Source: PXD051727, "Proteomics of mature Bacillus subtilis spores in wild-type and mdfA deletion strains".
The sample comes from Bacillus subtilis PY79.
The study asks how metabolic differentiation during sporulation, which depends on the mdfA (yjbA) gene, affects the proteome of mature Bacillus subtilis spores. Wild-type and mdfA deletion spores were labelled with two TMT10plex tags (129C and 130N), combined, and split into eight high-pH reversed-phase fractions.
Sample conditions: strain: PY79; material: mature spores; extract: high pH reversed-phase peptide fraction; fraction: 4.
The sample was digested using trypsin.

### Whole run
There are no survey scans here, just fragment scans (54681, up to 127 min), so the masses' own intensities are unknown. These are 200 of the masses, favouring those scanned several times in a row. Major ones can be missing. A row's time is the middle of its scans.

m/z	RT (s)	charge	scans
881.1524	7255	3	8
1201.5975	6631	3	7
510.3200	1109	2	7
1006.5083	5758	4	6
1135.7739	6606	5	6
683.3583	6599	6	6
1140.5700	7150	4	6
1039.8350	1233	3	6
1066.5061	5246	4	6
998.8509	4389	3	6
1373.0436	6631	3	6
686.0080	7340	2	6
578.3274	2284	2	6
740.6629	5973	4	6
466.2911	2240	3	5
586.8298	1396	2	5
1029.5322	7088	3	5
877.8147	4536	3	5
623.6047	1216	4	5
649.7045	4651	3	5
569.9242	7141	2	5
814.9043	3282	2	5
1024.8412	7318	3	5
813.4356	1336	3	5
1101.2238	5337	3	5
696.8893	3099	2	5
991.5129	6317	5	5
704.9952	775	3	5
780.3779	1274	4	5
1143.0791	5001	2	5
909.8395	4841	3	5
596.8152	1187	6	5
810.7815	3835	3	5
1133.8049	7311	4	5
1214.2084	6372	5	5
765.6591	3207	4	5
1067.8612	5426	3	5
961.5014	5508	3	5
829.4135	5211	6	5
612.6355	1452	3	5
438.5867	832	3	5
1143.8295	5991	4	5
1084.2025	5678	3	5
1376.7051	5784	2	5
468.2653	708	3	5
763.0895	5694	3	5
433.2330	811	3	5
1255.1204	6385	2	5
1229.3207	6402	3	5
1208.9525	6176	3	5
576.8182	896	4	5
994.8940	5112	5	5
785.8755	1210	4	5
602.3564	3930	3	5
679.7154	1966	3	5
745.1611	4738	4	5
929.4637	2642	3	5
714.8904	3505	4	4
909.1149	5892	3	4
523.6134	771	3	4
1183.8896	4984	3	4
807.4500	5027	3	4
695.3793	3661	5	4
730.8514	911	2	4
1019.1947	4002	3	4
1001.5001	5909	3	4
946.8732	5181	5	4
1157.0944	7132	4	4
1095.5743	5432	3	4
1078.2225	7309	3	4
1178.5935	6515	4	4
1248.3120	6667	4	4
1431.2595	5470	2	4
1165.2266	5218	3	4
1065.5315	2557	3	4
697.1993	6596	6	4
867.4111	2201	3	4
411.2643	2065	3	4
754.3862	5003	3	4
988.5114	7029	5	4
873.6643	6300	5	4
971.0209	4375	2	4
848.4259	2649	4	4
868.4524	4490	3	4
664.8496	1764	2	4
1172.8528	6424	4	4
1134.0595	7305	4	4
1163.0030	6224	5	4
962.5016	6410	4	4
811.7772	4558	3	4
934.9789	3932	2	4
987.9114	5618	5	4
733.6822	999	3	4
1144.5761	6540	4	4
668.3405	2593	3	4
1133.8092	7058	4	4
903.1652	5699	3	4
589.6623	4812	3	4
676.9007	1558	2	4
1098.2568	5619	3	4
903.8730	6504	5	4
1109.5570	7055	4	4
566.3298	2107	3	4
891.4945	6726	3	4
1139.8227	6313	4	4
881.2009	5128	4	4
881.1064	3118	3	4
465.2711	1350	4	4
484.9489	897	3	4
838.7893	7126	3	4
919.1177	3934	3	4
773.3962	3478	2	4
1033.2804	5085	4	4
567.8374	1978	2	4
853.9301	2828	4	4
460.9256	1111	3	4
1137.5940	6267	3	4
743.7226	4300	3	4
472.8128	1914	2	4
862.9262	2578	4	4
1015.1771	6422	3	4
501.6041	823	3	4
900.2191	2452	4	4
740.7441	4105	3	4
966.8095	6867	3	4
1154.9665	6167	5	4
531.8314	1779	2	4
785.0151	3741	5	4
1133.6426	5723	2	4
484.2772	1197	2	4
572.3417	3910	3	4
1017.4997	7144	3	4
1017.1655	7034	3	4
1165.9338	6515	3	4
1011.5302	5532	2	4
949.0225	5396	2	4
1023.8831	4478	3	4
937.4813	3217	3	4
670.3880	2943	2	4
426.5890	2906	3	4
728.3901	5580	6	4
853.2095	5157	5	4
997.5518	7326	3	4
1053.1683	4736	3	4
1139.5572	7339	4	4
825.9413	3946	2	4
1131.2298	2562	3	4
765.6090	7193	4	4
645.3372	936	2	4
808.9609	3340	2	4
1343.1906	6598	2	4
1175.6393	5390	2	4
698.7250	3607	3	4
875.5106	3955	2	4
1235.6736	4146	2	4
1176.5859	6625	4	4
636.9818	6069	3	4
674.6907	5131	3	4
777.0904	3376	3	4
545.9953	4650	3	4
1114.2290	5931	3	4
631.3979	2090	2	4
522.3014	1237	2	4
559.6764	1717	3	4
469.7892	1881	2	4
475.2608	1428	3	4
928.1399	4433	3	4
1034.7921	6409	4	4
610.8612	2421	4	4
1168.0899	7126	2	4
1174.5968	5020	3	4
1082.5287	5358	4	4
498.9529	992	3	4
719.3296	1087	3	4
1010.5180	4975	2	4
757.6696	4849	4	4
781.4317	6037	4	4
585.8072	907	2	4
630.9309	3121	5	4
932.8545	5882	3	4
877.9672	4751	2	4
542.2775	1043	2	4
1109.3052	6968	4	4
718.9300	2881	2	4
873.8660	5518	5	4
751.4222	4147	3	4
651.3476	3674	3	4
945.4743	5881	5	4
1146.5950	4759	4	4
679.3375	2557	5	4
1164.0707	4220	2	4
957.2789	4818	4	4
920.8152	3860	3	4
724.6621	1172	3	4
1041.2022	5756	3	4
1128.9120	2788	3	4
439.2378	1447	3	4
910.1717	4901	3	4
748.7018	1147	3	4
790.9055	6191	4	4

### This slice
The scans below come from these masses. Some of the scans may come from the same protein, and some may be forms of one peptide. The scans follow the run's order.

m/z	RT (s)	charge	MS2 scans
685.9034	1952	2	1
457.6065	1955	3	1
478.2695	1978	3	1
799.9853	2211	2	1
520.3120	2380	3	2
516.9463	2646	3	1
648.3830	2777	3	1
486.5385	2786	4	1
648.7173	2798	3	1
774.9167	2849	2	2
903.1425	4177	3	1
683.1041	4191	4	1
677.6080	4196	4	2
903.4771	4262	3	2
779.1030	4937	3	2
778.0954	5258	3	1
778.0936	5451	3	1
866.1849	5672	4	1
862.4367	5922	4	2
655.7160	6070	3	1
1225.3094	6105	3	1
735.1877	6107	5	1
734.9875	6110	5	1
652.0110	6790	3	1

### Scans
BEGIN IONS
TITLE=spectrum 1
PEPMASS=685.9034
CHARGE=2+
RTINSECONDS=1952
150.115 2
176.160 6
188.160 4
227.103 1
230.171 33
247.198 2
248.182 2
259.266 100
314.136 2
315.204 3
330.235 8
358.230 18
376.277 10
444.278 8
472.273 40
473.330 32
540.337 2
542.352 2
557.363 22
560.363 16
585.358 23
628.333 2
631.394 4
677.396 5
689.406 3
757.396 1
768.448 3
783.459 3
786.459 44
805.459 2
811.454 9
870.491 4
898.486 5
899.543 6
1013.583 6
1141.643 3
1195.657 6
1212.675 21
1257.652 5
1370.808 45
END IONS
Peptide: [TMT6plex]-QNLPESPK[TMT6plex]
Match confidence: 0.99
Ions assigned: 376.277 [y1], 473.330 [y2], 560.363 [y3], 689.406 [y4], 786.459 [y5], 899.543 [y6], 1013.583 [y7], 358.230 [b1], 472.273 [b2], 585.358 [b3], 811.454 [b5], 898.486 [b6], 542.352 [y3-H2O], 768.448 [y5-H2O], 330.235 [a1], 444.278 [a2], 557.363 [a3], 783.459 [a5], 870.491 [a6], 677.396 [p-NH3^2+], 1370.808 [p], 227.103 [PE internal], 314.136 [PES internal], 230.171 [intact tag]

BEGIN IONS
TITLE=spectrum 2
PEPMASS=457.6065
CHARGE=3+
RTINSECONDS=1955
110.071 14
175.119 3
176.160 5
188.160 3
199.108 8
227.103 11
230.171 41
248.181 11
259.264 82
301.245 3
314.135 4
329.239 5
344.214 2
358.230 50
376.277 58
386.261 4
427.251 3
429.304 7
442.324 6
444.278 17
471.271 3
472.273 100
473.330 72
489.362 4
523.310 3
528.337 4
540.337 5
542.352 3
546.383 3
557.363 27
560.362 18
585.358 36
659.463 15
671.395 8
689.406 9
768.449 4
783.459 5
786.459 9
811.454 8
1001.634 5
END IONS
Same neutral mass as scan 1, at another charge and at about the same time. The peaks in common include that scan's b2, b3, b5, y1, y2, y3, y4 and y5.
Peptide: [TMT6plex]-QNLPESPK[TMT6plex]
Match confidence: 0.99
Ions assigned: 376.277 [y1], 473.330 [y2], 560.362 [y3], 689.406 [y4], 786.459 [y5], 358.230 [b1], 472.273 [b2], 585.358 [b3], 811.454 [b5], 542.352 [y3-H2O], 671.395 [y4-H2O], 768.449 [y5-H2O], 444.278 [a2], 557.363 [a3], 783.459 [a5], 199.108 [PE-CO internal], 227.103 [PE internal], 314.135 [PES internal], 230.171 [intact tag]

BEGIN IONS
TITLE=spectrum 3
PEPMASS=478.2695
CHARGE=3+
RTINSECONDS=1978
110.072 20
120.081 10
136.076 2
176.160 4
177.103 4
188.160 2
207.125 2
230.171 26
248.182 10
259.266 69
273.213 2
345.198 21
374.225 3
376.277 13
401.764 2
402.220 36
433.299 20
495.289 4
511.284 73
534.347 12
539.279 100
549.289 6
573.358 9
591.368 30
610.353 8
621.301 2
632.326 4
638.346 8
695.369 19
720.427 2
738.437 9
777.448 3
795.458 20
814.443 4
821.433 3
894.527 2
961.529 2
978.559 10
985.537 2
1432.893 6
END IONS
Peptide: [TMT6plex]-N[Deamidated]GHVGFGTGK[TMT6plex]
Match confidence: 0.99
Ions assigned: 376.277 [y1], 433.299 [y2], 534.347 [y3], 591.368 [y4], 738.437 [y5], 795.458 [y6], 894.527 [y7], 345.198 [b1], 402.220 [b2], 539.279 [b3], 638.346 [b4], 695.369 [b5], 573.358 [y4-H2O], 720.427 [y5-H2O], 777.448 [y6-H2O], 374.225 [a2], 511.284 [a3], 610.353 [a4], 110.072 [immonium H], 120.081 [immonium F], 230.171 [intact tag]

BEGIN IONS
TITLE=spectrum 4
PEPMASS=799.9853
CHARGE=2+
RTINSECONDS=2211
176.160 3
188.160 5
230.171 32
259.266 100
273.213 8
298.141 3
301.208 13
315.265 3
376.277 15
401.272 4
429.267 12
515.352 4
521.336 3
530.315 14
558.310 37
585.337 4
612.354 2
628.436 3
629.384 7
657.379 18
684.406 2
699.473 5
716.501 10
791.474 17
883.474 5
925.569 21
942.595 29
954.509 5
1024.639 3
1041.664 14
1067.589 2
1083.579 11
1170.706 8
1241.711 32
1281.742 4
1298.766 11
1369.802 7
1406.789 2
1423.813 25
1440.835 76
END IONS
Peptide: [TMT6plex]-AQEVPEAIRK[TMT6plex]
Match confidence: 0.99
Ions assigned: 376.277 [y1], 716.501 [y4], 942.595 [y6], 1041.664 [y7], 521.336 [y7^2+], 1170.706 [y8], 1298.766 [y9], 301.208 [b1], 429.267 [b2], 558.310 [b3], 657.379 [b4], 883.474 [b6], 954.509 [b7], 1067.589 [b8], 612.354 [b9^2+], 515.352 [y2-NH3], 628.436 [y3-NH3], 699.473 [y4-NH3], 925.569 [y6-NH3], 1024.639 [y7-NH3], 1281.742 [y9-NH3], 273.213 [a1], 401.272 [a2], 530.315 [a3], 629.384 [a4], 791.474 [p-NH3^2+], 298.141 [PEA internal], 230.171 [intact tag]

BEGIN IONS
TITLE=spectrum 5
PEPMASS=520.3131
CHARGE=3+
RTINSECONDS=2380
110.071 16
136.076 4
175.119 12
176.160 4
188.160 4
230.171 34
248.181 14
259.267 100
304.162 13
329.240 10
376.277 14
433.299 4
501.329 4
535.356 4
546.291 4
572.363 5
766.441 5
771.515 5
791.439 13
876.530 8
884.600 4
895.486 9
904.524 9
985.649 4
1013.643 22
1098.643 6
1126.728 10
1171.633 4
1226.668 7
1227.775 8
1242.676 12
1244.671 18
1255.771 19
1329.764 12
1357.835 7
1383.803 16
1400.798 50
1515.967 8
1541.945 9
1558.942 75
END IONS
Peptide: [TMT6plex]-PSK[TMT6plex]LELEER
Match confidence: 0.99
Ions assigned: 175.119 [y1], 304.162 [y2], 546.291 [y4], 771.515 [b3], 884.600 [b4], 1013.643 [b5], 1126.728 [b6], 1255.771 [b7], 985.649 [a5], 1227.775 [a7], 230.171 [intact tag]

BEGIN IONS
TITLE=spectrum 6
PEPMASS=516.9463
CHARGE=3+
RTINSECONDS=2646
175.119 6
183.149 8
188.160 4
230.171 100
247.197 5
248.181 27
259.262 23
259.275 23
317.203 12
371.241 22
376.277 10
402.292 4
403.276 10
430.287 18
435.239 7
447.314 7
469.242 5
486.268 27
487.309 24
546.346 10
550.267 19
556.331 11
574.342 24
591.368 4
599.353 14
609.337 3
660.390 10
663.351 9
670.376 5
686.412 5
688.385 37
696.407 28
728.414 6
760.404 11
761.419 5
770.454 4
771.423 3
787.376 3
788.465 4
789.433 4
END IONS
Peptide: [TMT6plex]-SLGSNTPIN[Deamidated]M[Oxidation]IR
Match confidence: 0.99
Ions assigned: 175.119 [y1], 435.239 [y3], 550.267 [y4], 663.351 [y5], 760.404 [y6], 317.203 [b1], 430.287 [b2], 487.309 [b3], 574.342 [b4], 688.385 [b5], 789.433 [b6], 371.241 [y3-CH4SO], 486.268 [y4-CH4SO], 599.353 [y5-CH4SO], 696.407 [y6-CH4SO], 556.331 [b4-H2O], 670.376 [b5-H2O], 771.423 [b6-H2O], 402.292 [a2], 546.346 [a4], 660.390 [a5], 230.171 [intact tag]

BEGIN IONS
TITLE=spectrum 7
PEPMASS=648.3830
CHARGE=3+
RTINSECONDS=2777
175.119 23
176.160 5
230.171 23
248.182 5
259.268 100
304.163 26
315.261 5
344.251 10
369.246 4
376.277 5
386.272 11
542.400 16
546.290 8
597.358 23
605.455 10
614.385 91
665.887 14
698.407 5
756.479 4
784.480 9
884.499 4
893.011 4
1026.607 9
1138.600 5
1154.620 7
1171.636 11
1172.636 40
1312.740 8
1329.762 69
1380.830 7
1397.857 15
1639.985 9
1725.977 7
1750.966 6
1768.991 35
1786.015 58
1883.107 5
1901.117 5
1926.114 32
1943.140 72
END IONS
Compared with scan 5, this peptide measures about 384.21 Da heavier. The peaks in common include scan 5's y1, y2 and y4. Shifted by that mass: scan 5's b5 to 1397.857 (b8 here), b7 to 1639.985 (b10 here).
Peptide: [TMT6plex]-RIDPSK[TMT6plex]LELEER
Match confidence: 0.90
Ions assigned: 175.119 [y1], 304.163 [y2], 546.290 [y4], 1329.762 [y9], 386.272 [b1], 614.385 [b3], 1397.857 [b8], 1639.985 [b10], 1312.740 [y9-NH3], 597.358 [b3-NH3], 1380.830 [b8-NH3], 1943.140 [p], 784.480 [PSK[TMT6plex]LE internal], 230.171 [intact tag]

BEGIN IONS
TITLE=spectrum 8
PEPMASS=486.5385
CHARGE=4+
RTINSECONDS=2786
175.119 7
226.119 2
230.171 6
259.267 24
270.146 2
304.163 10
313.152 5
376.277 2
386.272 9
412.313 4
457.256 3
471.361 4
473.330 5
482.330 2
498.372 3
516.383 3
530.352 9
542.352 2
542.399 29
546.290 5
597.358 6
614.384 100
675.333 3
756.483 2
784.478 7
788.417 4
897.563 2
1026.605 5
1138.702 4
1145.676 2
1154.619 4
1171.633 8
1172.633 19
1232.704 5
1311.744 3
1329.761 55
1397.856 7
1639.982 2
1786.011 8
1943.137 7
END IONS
Same neutral mass as scan 7, at another charge and at about the same time. Recurring here: that scan's b1, b3, b8, b10, y1, y2, y4 and y9.
Peptide: [TMT6plex]-RIDPSK[TMT6plex]LELEER
Match confidence: 0.99
Ions assigned: 175.119 [y1], 304.163 [y2], 546.290 [y4], 675.333 [y5], 788.417 [y6], 1145.676 [y7], 1232.704 [y8], 1329.761 [y9], 386.272 [b1], 614.384 [b3], 1397.856 [b8], 1639.982 [b10], 1311.744 [y9-H2O], 482.330 [b2-NH3], 597.358 [b3-NH3], 1138.702 [b6-NH3], 471.361 [a2], 1943.137 [p], 542.352 [PSK[TMT6plex] internal], 784.478 [PSK[TMT6plex]LE internal], 897.563 [PSK[TMT6plex]LEL internal], 230.171 [intact tag]

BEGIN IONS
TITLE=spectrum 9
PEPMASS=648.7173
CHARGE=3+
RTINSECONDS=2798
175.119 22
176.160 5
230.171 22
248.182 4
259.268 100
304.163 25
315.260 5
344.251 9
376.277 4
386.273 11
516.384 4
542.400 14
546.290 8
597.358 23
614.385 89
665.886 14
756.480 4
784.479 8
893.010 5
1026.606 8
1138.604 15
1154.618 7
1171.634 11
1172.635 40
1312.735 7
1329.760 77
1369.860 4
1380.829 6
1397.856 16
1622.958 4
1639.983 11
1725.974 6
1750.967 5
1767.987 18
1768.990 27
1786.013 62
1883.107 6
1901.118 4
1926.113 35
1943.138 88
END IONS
Peptide: [TMT6plex]-RIDPSK[TMT6plex]LELEER isolated at M+1
Match confidence: 0.85
Ions assigned: 175.119 [y1], 304.163 [y2], 546.290 [y4], 1329.760 [y9], 386.273 [b1], 614.385 [b3], 1397.856 [b8], 1639.983 [b10], 1312.735 [y9-NH3], 597.358 [b3-NH3], 1380.829 [b8-NH3], 1622.958 [b10-NH3], 1369.860 [a8], 1943.138 [p], 784.479 [PSK[TMT6plex]LE internal], 230.171 [intact tag]

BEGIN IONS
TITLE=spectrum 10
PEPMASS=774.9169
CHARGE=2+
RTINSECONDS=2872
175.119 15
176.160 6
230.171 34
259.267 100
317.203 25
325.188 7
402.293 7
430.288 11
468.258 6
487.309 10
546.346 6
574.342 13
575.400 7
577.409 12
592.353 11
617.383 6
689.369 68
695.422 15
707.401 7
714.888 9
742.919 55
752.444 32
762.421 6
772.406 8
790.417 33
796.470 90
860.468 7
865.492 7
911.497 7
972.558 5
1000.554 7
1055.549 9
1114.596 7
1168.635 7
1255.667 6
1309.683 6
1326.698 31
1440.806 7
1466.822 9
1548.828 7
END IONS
The same neutral mass as scan 6, at another charge, but 4 min later. A modification may sit on another residue here, which would move the fragments between the two sites. The peaks in common include scan 6's b1, b2, b3, b4 and y1.
Peptide: [TMT6plex]-SLGSN[Deamidated]TPINM[Oxidation]IR
Match confidence: 0.99
Ions assigned: 175.119 [y1], 860.468 [y7], 317.203 [b1], 430.288 [b2], 487.309 [b3], 574.342 [b4], 689.369 [b5], 790.417 [b6], 1000.554 [b8], 1114.596 [b9], 695.422 [y6-CH4SO], 796.470 [y7-CH4SO], 911.497 [y8-CH4SO], 1055.549 [y10-CH4SO], 1168.635 [y11-CH4SO], 772.406 [b6-H2O], 402.293 [a2], 546.346 [a4], 762.421 [a6], 972.558 [a8], 742.919 [p-CH4SO^2+], 1548.828 [p], 325.188 [PIN internal], 230.171 [intact tag]

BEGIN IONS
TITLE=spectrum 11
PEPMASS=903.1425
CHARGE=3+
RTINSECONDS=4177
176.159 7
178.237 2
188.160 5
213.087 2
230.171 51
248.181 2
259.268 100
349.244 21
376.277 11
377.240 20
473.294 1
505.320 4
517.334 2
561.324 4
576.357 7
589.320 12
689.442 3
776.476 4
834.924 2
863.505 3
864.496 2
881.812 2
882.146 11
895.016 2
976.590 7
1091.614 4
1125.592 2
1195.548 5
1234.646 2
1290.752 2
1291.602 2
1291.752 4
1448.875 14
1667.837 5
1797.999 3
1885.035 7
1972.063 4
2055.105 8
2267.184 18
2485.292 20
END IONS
Peptide: [TMT6plex]-FPDM[Oxidation]SSAYDK[TMT6plex]DLSSLAEK[TMT6plex]
Match confidence: 0.99
Ions assigned: 376.277 [y1], 505.320 [y2], 576.357 [y3], 689.442 [y4], 776.476 [y5], 863.505 [y6], 976.590 [y7], 1091.614 [y8], 1448.875 [y9], 1797.999 [y12], 1885.035 [y13], 1972.063 [y14], 377.240 [b1], 589.320 [b3], 2055.105 [y15-CH4SO], 2267.184 [y17-CH4SO], 1195.548 [b9-CH4SO], 1667.837 [b11-CH4SO], 349.244 [a1], 561.324 [a3], 881.812 [p-CH4SO^3+], 230.171 [intact tag]

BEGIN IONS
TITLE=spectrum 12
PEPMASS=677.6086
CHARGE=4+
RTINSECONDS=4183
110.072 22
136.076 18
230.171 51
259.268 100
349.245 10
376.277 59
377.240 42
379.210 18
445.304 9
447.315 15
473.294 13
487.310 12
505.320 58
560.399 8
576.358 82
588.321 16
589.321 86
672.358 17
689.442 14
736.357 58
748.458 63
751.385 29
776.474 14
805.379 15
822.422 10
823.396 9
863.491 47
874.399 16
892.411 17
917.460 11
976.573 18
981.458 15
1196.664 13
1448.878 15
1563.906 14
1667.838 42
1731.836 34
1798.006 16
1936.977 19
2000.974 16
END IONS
Same neutral mass as scan 11, at another charge and at about the same time. Shared peaks include scan 11's b3, y1, y2, y3, y4, y5, y9 and y12.
Peptide: [TMT6plex]-FPDM[Oxidation]SSAYDK[TMT6plex]DLSSLAEK[TMT6plex]
Match confidence: 0.99
Ions assigned: 376.277 [y1], 505.320 [y2], 576.358 [y3], 689.442 [y4], 776.474 [y5], 1448.878 [y9], 1563.906 [y10], 1798.006 [y12], 377.240 [b1], 589.321 [b3], 736.357 [b4], 823.396 [b5], 981.458 [b7], 1731.836 [b11], 487.310 [y2-H2O], 672.358 [b4-CH4SO], 805.379 [b5-H2O], 892.411 [b6-H2O], 917.460 [b7-CH4SO], 1667.838 [b11-CH4SO], 2000.974 [b14-H2O], 349.245 [a1], 473.294 [DK[TMT6plex] internal], 588.321 [DK[TMT6plex]D internal], 751.385 [YDK[TMT6plex]D internal], 136.076 [immonium Y], 230.171 [intact tag]

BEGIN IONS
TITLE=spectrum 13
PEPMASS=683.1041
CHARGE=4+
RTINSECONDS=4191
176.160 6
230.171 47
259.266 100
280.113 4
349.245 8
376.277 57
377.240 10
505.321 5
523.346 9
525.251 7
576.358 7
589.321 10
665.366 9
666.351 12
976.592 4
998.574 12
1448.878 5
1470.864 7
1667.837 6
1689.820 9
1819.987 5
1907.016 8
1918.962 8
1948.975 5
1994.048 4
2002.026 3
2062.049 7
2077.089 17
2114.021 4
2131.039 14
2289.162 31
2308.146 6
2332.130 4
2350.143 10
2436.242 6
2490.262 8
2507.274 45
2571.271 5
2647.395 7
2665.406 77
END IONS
Against scan 11, this peptide measures about 21.98 Da heavier. Recurring here: scan 11's b1, b3, y1, y2, y3 and y7. Shifted by that mass: that scan's y9 to 1470.864, y12 to 1819.987, y13 to 1907.016, y14 to 1994.048.
Peptide: [TMT6plex]-FPDM[Oxidation]SSAYDK[TMT6plex]DLSSLAEK[TMT6plex], carrying a sodium ion in place of a proton (+21.982 Da) at an undetermined site
Match confidence: 0.90
Ions assigned: 376.277 [y1], 505.321 [y2], 576.358 [y3], 976.592 [y7], 1470.864 [y9], 1819.987 [y12], 1907.016 [y13], 1994.048 [y14], 377.240 [b1], 589.321 [b3], 2077.089 [y15-CH4SO], 2289.162 [y17-CH4SO], 1689.820 [b11-CH4SO], 349.245 [a1], 230.171 [intact tag]

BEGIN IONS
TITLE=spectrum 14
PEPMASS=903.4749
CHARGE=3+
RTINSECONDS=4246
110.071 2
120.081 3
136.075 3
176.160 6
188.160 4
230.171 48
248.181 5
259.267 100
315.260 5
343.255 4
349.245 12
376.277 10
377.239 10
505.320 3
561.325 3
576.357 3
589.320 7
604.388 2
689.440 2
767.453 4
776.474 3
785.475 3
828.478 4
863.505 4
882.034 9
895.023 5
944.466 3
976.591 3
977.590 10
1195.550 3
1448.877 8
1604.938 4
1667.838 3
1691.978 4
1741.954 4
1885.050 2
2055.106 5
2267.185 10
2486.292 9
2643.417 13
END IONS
Peptide: [TMT6plex]-FPDM[Oxidation]SSAYDK[TMT6plex]DLSSLAEK[TMT6plex] isolated at M+1
Match confidence: 0.99
Ions assigned: 376.277 [y1], 505.320 [y2], 576.357 [y3], 689.440 [y4], 776.474 [y5], 863.505 [y6], 976.591 [y7], 1448.877 [y9], 1885.050 [y13], 377.239 [b1], 589.320 [b3], 2055.106 [y15-CH4SO], 2267.185 [y17-CH4SO], 1195.550 [b9-CH4SO], 1667.838 [b11-CH4SO], 349.245 [a1], 561.325 [a3], 120.081 [immonium F], 136.075 [immonium Y], 230.171 [intact tag], 977.590 [y7 isotope]

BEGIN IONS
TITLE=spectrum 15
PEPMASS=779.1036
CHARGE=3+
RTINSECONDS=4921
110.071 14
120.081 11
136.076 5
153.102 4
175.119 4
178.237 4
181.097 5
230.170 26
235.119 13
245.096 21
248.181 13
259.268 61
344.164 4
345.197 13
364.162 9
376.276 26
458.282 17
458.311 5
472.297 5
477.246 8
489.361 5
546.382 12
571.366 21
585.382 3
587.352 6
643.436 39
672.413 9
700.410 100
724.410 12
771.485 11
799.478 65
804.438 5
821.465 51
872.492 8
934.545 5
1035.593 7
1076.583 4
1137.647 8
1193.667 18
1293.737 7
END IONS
Peptide: [TMT6plex]-N[Deamidated]LIEVPM[Oxidation]VGTTIPHEIIGR
Match confidence: 0.99
Ions assigned: 175.119 [y1], 458.311 [y4], 587.352 [y5], 724.410 [y6], 821.465 [y7], 934.545 [y8], 1035.593 [y9], 1193.667 [y11], 345.197 [b1], 458.282 [b2], 571.366 [b3], 700.410 [b4], 799.478 [b5], 804.438 [y7-NH3], 672.413 [a4], 771.485 [a5], 235.119 [PH internal], 245.096 [PM[Oxidation] internal], 344.164 [VPM[Oxidation] internal], 364.162 [PHE internal], 477.246 [IPHE internal], 110.071 [immonium H], 230.170 [intact tag]

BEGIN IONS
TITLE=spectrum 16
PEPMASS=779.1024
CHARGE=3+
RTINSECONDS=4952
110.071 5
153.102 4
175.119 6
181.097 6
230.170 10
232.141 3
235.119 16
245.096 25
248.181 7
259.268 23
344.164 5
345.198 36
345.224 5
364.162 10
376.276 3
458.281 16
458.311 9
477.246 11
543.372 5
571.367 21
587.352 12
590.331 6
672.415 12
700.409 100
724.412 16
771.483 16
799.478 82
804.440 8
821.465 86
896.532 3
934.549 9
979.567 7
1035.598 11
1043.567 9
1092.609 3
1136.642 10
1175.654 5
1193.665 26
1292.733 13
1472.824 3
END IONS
Same precursor as scan 15. Recurring here: that scan's y1, y4, y5, y6, y7, y8, y9 and y11.
Peptide: [TMT6plex]-N[Deamidated]LIEVPM[Oxidation]VGTTIPHEIIGR
Match confidence: 0.99
Ions assigned: 175.119 [y1], 232.141 [y2], 345.224 [y3], 458.311 [y4], 587.352 [y5], 724.412 [y6], 821.465 [y7], 934.549 [y8], 1035.598 [y9], 1136.642 [y10], 1193.665 [y11], 1292.733 [y12], 345.198 [b1], 458.281 [b2], 571.367 [b3], 700.409 [b4], 799.478 [b5], 896.532 [b6], 1043.567 [b7], 804.440 [y7-NH3], 1175.654 [y11-H2O], 1472.824 [y14-CH4SO], 979.567 [b7-CH4SO], 543.372 [a3], 672.415 [a4], 771.483 [a5], 235.119 [PH internal], 245.096 [PM[Oxidation] internal], 344.164 [VPM[Oxidation] internal], 364.162 [PHE internal], 477.246 [IPHE internal], 590.331 [PHEII internal], 110.071 [immonium H], 230.170 [intact tag]

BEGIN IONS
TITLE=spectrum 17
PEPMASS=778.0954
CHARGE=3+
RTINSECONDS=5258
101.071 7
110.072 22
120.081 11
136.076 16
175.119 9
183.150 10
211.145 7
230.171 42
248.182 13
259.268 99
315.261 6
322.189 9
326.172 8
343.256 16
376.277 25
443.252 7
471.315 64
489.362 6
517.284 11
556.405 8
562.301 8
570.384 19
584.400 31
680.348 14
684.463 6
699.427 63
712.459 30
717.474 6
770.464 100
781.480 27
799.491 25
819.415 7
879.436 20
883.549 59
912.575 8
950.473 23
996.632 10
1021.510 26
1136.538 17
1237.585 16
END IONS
Peptide: [TMT6plex]-ALGVEALIVTN[Deamidated]AAGGVNTEFR
Match confidence: 0.98
Ions assigned: 175.119 [y1], 322.189 [y2], 879.436 [y8], 950.473 [y9], 1021.510 [y10], 1136.538 [y11], 1237.585 [y12], 471.315 [b3], 570.384 [b4], 699.427 [b5], 770.464 [b6], 883.549 [b7], 996.632 [b8], 120.081 [immonium F], 230.171 [intact tag]

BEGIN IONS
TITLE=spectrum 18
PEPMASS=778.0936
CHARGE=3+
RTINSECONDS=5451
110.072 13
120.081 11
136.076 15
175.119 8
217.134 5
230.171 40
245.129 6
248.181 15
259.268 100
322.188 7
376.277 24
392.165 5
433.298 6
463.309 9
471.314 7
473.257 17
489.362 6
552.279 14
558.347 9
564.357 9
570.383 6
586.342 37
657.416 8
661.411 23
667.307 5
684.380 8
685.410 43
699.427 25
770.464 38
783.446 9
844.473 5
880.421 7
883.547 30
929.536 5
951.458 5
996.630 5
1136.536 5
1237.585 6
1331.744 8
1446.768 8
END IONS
The same precursor as scan 17, but 3 min later. A modification may sit on another residue here, which would move the fragments between the two sites. Shared peaks include that scan's b5, b6, b7, b8, y1, y2, y11 and y12.
Peptide: [TMT6plex]-ALGVEALIVTNAAGGVN[Deamidated]TEFR
Match confidence: 0.99
Ions assigned: 175.119 [y1], 322.188 [y2], 552.279 [y4], 667.307 [y5], 880.421 [y8], 951.458 [y9], 1136.536 [y11], 1237.585 [y12], 471.314 [b3], 570.383 [b4], 699.427 [b5], 770.464 [b6], 883.547 [b7], 996.630 [b8], 120.081 [immonium F], 230.171 [intact tag]

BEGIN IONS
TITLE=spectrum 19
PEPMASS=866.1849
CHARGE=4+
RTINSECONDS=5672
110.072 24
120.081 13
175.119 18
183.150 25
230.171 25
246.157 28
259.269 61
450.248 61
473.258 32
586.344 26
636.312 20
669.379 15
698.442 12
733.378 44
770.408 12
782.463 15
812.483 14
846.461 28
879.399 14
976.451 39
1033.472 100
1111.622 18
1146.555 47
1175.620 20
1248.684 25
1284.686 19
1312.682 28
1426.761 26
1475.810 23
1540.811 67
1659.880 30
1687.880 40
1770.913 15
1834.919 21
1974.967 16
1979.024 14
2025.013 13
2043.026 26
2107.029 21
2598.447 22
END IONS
Peptide: [TMT6plex]-AGDLM[Oxidation]IITDHINFM[Oxidation]GTNPLIGPNEADFGAR
Match confidence: 0.99
Ions assigned: 175.119 [y1], 246.157 [y2], 450.248 [y4], 636.312 [y6], 879.399 [y8], 976.451 [y9], 1033.472 [y10], 1146.555 [y11], 473.258 [b3], 586.344 [b4], 733.378 [b5], 846.461 [b6], 1175.620 [b9], 1312.682 [b10], 770.408 [b12^2+], 669.379 [b5-CH4SO], 782.463 [b6-CH4SO], 1111.622 [b9-CH4SO], 1248.684 [b10-CH4SO], 1475.810 [b12-CH4SO], 1974.967 [b16-NH3], 1284.686 [a10], 110.072 [immonium H], 120.081 [immonium F], 230.171 [intact tag]

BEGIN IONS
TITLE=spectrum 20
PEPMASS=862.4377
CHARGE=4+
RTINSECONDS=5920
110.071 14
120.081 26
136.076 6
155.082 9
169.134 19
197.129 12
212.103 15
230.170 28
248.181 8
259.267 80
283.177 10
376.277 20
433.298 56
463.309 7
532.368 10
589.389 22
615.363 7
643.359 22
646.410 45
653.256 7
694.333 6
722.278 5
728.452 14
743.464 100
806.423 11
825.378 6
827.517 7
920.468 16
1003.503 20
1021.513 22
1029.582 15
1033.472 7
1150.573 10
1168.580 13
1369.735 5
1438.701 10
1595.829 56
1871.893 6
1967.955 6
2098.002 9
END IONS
Peptide: [TMT6plex]-AGDLM[Oxidation]IITDHINFMGTNPLIGPNEADFGAR isolated at M+1
Match confidence: 0.35
Also possible: [TMT6plex]-DREAGITC[Carbamidomethyl]YFMGAAFVTEGAIPFAAADPLR 0.10; [TMT6plex]-AGDLMIITDHINFM[Oxidation]GTNPLIGPNEADFGAR isolated at M+1 0.10
Ions assigned for the first candidate: 1033.472 [y10], 1150.573 [b19^2+], 110.071 [immonium H], 120.081 [immonium F], 230.170 [intact tag]

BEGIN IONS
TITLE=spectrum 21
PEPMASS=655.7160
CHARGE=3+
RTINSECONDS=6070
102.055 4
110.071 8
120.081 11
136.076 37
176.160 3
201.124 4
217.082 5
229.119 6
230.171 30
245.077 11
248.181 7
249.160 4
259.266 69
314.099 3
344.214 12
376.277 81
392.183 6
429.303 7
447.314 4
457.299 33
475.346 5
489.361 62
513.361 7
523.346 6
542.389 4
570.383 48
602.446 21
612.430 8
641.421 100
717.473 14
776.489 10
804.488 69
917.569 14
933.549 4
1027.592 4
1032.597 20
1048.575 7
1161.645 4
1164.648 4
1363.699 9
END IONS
Peptide: [TMT6plex]-NLIAYLDESDLLK[TMT6plex]
Match confidence: 0.99
Ions assigned: 376.277 [y1], 489.361 [y2], 602.446 [y3], 717.473 [y4], 933.549 [y6], 1048.575 [y7], 344.214 [b1], 457.299 [b2], 570.383 [b3], 641.421 [b4], 804.488 [b5], 917.569 [b6], 1032.597 [b7], 1161.645 [b8], 1363.699 [b10], 429.303 [a2], 542.389 [a3], 776.489 [a5], 201.124 [LD-CO internal], 217.082 [ES internal], 229.119 [LD internal], 245.077 [DE internal], 392.183 [YLD internal], 102.055 [immonium E], 136.076 [immonium Y], 230.171 [intact tag]

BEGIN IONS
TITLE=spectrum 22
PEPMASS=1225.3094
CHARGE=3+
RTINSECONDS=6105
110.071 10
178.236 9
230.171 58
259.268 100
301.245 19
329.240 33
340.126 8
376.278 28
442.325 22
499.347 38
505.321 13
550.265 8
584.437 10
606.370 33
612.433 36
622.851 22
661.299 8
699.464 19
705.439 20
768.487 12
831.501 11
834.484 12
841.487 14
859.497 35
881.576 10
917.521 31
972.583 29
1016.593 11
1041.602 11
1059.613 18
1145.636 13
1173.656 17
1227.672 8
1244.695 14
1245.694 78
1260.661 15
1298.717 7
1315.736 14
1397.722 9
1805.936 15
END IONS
Peptide: [TMT6plex]-VLGISC[Carbamidomethyl]ISNAAAGILDQPLSHDEVM[Oxidation]EVTEK[TMT6plex] isolated at M+3
Match confidence: 0.95
Ions assigned: 376.278 [y1], 505.321 [y2], 606.370 [y3], 705.439 [y4], 834.484 [y5], 329.240 [b1], 442.325 [b2], 499.347 [b3], 612.433 [b4], 699.464 [b5], 859.497 [b6], 972.583 [b7], 1059.613 [b8], 1173.656 [b9], 1244.695 [b10], 1315.736 [b11], 917.521 [y6-CH4SO], 1016.593 [y7-CH4SO], 1145.636 [y8-CH4SO], 1260.661 [y9-CH4SO], 1397.722 [y24-H2O^2+], 841.487 [b6-H2O], 1041.602 [b8-H2O], 1227.672 [b10-NH3], 1298.717 [b11-NH3], 301.245 [a1], 584.437 [a4], 831.501 [a6], 340.126 [SHD internal], 550.265 [PLSHD internal], 110.071 [immonium H], 230.171 [intact tag], 1245.694 [b10 isotope]

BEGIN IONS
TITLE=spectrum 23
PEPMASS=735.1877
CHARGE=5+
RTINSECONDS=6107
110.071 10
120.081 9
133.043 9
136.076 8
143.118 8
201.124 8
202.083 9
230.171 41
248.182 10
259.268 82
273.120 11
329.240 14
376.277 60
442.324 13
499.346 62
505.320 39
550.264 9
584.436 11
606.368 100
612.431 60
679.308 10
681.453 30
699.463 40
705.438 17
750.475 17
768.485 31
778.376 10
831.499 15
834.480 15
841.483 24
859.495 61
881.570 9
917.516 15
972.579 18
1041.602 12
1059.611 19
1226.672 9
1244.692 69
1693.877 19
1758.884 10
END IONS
Peptide: [TMT6plex]-VLGISC[Carbamidomethyl]ISNAAAGILDQPLSHDEVM[Oxidation]EVTEK[TMT6plex] isolated at M+1
Match confidence: 0.95
Ions assigned: 376.277 [y1], 505.320 [y2], 606.368 [y3], 705.438 [y4], 834.480 [y5], 1758.884 [y13], 329.240 [b1], 442.324 [b2], 499.346 [b3], 612.431 [b4], 699.463 [b5], 859.495 [b6], 972.579 [b7], 1059.611 [b8], 1244.692 [b10], 917.516 [y6-CH4SO], 681.453 [b5-H2O], 841.483 [b6-H2O], 1041.602 [b8-H2O], 1226.672 [b10-H2O], 584.436 [a4], 831.499 [a6], 201.124 [IS internal], 202.083 [SN internal], 273.120 [SNA internal], 550.264 [PLSHD internal], 679.308 [PLSHDE internal], 110.071 [immonium H], 133.043 [immonium C(cam)], 230.171 [intact tag]

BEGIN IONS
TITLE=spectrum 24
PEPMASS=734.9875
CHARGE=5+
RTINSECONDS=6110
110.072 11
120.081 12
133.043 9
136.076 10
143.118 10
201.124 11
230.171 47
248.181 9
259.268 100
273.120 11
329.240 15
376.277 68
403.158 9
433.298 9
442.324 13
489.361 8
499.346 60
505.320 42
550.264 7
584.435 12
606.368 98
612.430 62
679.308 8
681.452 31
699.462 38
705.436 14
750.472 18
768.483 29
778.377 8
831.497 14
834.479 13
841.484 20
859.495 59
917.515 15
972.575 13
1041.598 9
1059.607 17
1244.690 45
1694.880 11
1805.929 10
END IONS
Peptide: [TMT6plex]-VLGISC[Carbamidomethyl]ISNAAAGILDQPLSHDEVM[Oxidation]EVTEK[TMT6plex]
Match confidence: 0.90
Ions assigned: 376.277 [y1], 505.320 [y2], 606.368 [y3], 705.436 [y4], 834.479 [y5], 329.240 [b1], 442.324 [b2], 499.346 [b3], 612.430 [b4], 699.462 [b5], 859.495 [b6], 972.575 [b7], 1059.607 [b8], 1244.690 [b10], 917.515 [y6-CH4SO], 1694.880 [y13-CH4SO], 681.452 [b5-H2O], 841.484 [b6-H2O], 1041.598 [b8-H2O], 584.435 [a4], 831.497 [a6], 201.124 [IS internal], 273.120 [SNA internal], 550.264 [PLSHD internal], 679.308 [PLSHDE internal], 110.072 [immonium H], 133.043 [immonium C(cam)], 230.171 [intact tag]

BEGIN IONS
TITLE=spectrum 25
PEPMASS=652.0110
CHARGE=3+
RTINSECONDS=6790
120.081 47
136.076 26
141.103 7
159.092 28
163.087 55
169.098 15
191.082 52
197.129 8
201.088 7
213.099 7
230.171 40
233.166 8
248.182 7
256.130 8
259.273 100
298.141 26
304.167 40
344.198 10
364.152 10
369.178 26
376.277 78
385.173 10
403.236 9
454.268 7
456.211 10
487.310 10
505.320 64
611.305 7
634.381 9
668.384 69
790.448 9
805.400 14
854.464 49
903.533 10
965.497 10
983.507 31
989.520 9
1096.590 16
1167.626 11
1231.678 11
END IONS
Peptide: not identified

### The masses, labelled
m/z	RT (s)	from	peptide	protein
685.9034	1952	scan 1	[TMT6plex]-QNLPESPK[TMT6plex]	punA
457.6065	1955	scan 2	[TMT6plex]-QNLPESPK[TMT6plex]	punA
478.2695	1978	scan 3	[TMT6plex]-N[Deamidated]GHVGFGTGK[TMT6plex]	rpsE
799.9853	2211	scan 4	[TMT6plex]-AQEVPEAIRK[TMT6plex]	rpsE
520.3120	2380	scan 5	[TMT6plex]-PSK[TMT6plex]LELEER	rpsE
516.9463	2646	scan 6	[TMT6plex]-SLGSNTPIN[Deamidated]M[Oxidation]IR	rpsE
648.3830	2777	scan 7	[TMT6plex]-RIDPSK[TMT6plex]LELEER	rpsE
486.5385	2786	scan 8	[TMT6plex]-RIDPSK[TMT6plex]LELEER	rpsE
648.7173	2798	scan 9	[TMT6plex]-RIDPSK[TMT6plex]LELEER isolated at M+1	rpsE
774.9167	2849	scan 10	[TMT6plex]-SLGSN[Deamidated]TPINM[Oxidation]IR	rpsE
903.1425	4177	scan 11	[TMT6plex]-FPDM[Oxidation]SSAYDK[TMT6plex]DLSSLAEK[TMT6plex]	punA
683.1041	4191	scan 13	[TMT6plex]-FPDM[Oxidation]SSAYDK[TMT6plex]DLSSLAEK[TMT6plex] with a sodium ion in place of a proton (+21.982 Da); the site is not settled	punA
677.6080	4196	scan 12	[TMT6plex]-FPDM[Oxidation]SSAYDK[TMT6plex]DLSSLAEK[TMT6plex]	punA
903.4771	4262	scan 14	[TMT6plex]-FPDM[Oxidation]SSAYDK[TMT6plex]DLSSLAEK[TMT6plex] isolated at M+1	punA
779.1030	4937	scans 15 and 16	[TMT6plex]-N[Deamidated]LIEVPM[Oxidation]VGTTIPHEIIGR	rpsE
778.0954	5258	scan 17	[TMT6plex]-ALGVEALIVTN[Deamidated]AAGGVNTEFR	punA
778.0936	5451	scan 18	[TMT6plex]-ALGVEALIVTNAAGGVN[Deamidated]TEFR	punA
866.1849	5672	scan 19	[TMT6plex]-AGDLM[Oxidation]IITDHINFM[Oxidation]GTNPLIGPNEADFGAR	punA
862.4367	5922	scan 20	[TMT6plex]-AGDLM[Oxidation]IITDHINFMGTNPLIGPNEADFGAR isolated at M+1 (only a guess)	punA, if the peptide is right
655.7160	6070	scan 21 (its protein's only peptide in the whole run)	[TMT6plex]-NLIAYLDESDLLK[TMT6plex]	pksA (rests on one peptide)
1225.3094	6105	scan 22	[TMT6plex]-VLGISC[Carbamidomethyl]ISNAAAGILDQPLSHDEVM[Oxidation]EVTEK[TMT6plex] isolated at M+3	punA
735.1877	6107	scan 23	[TMT6plex]-VLGISC[Carbamidomethyl]ISNAAAGILDQPLSHDEVM[Oxidation]EVTEK[TMT6plex] isolated at M+1	punA
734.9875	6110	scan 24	[TMT6plex]-VLGISC[Carbamidomethyl]ISNAAAGILDQPLSHDEVM[Oxidation]EVTEK[TMT6plex]	punA
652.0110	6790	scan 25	unlabelled	-

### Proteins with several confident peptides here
- Scans 1, 2, 11, 12, 13, 14, 17, 18, 19, 22, 23 and 24: 5 peptides of Purine nucleoside phosphorylase 1 (punA, P46354). These scans cover residues 14-21, 100-168 and 225-254 of its 271 residues. Scan 20 may belong here too.
- Scans 3, 4, 5, 6, 7, 8, 9, 10, 15 and 16: 6 peptides of Small ribosomal subunit protein uS5 (rpsE, P21467). These scans cover residues 3-14, 43-62, 70-88 and 127-138 of its 166 residues.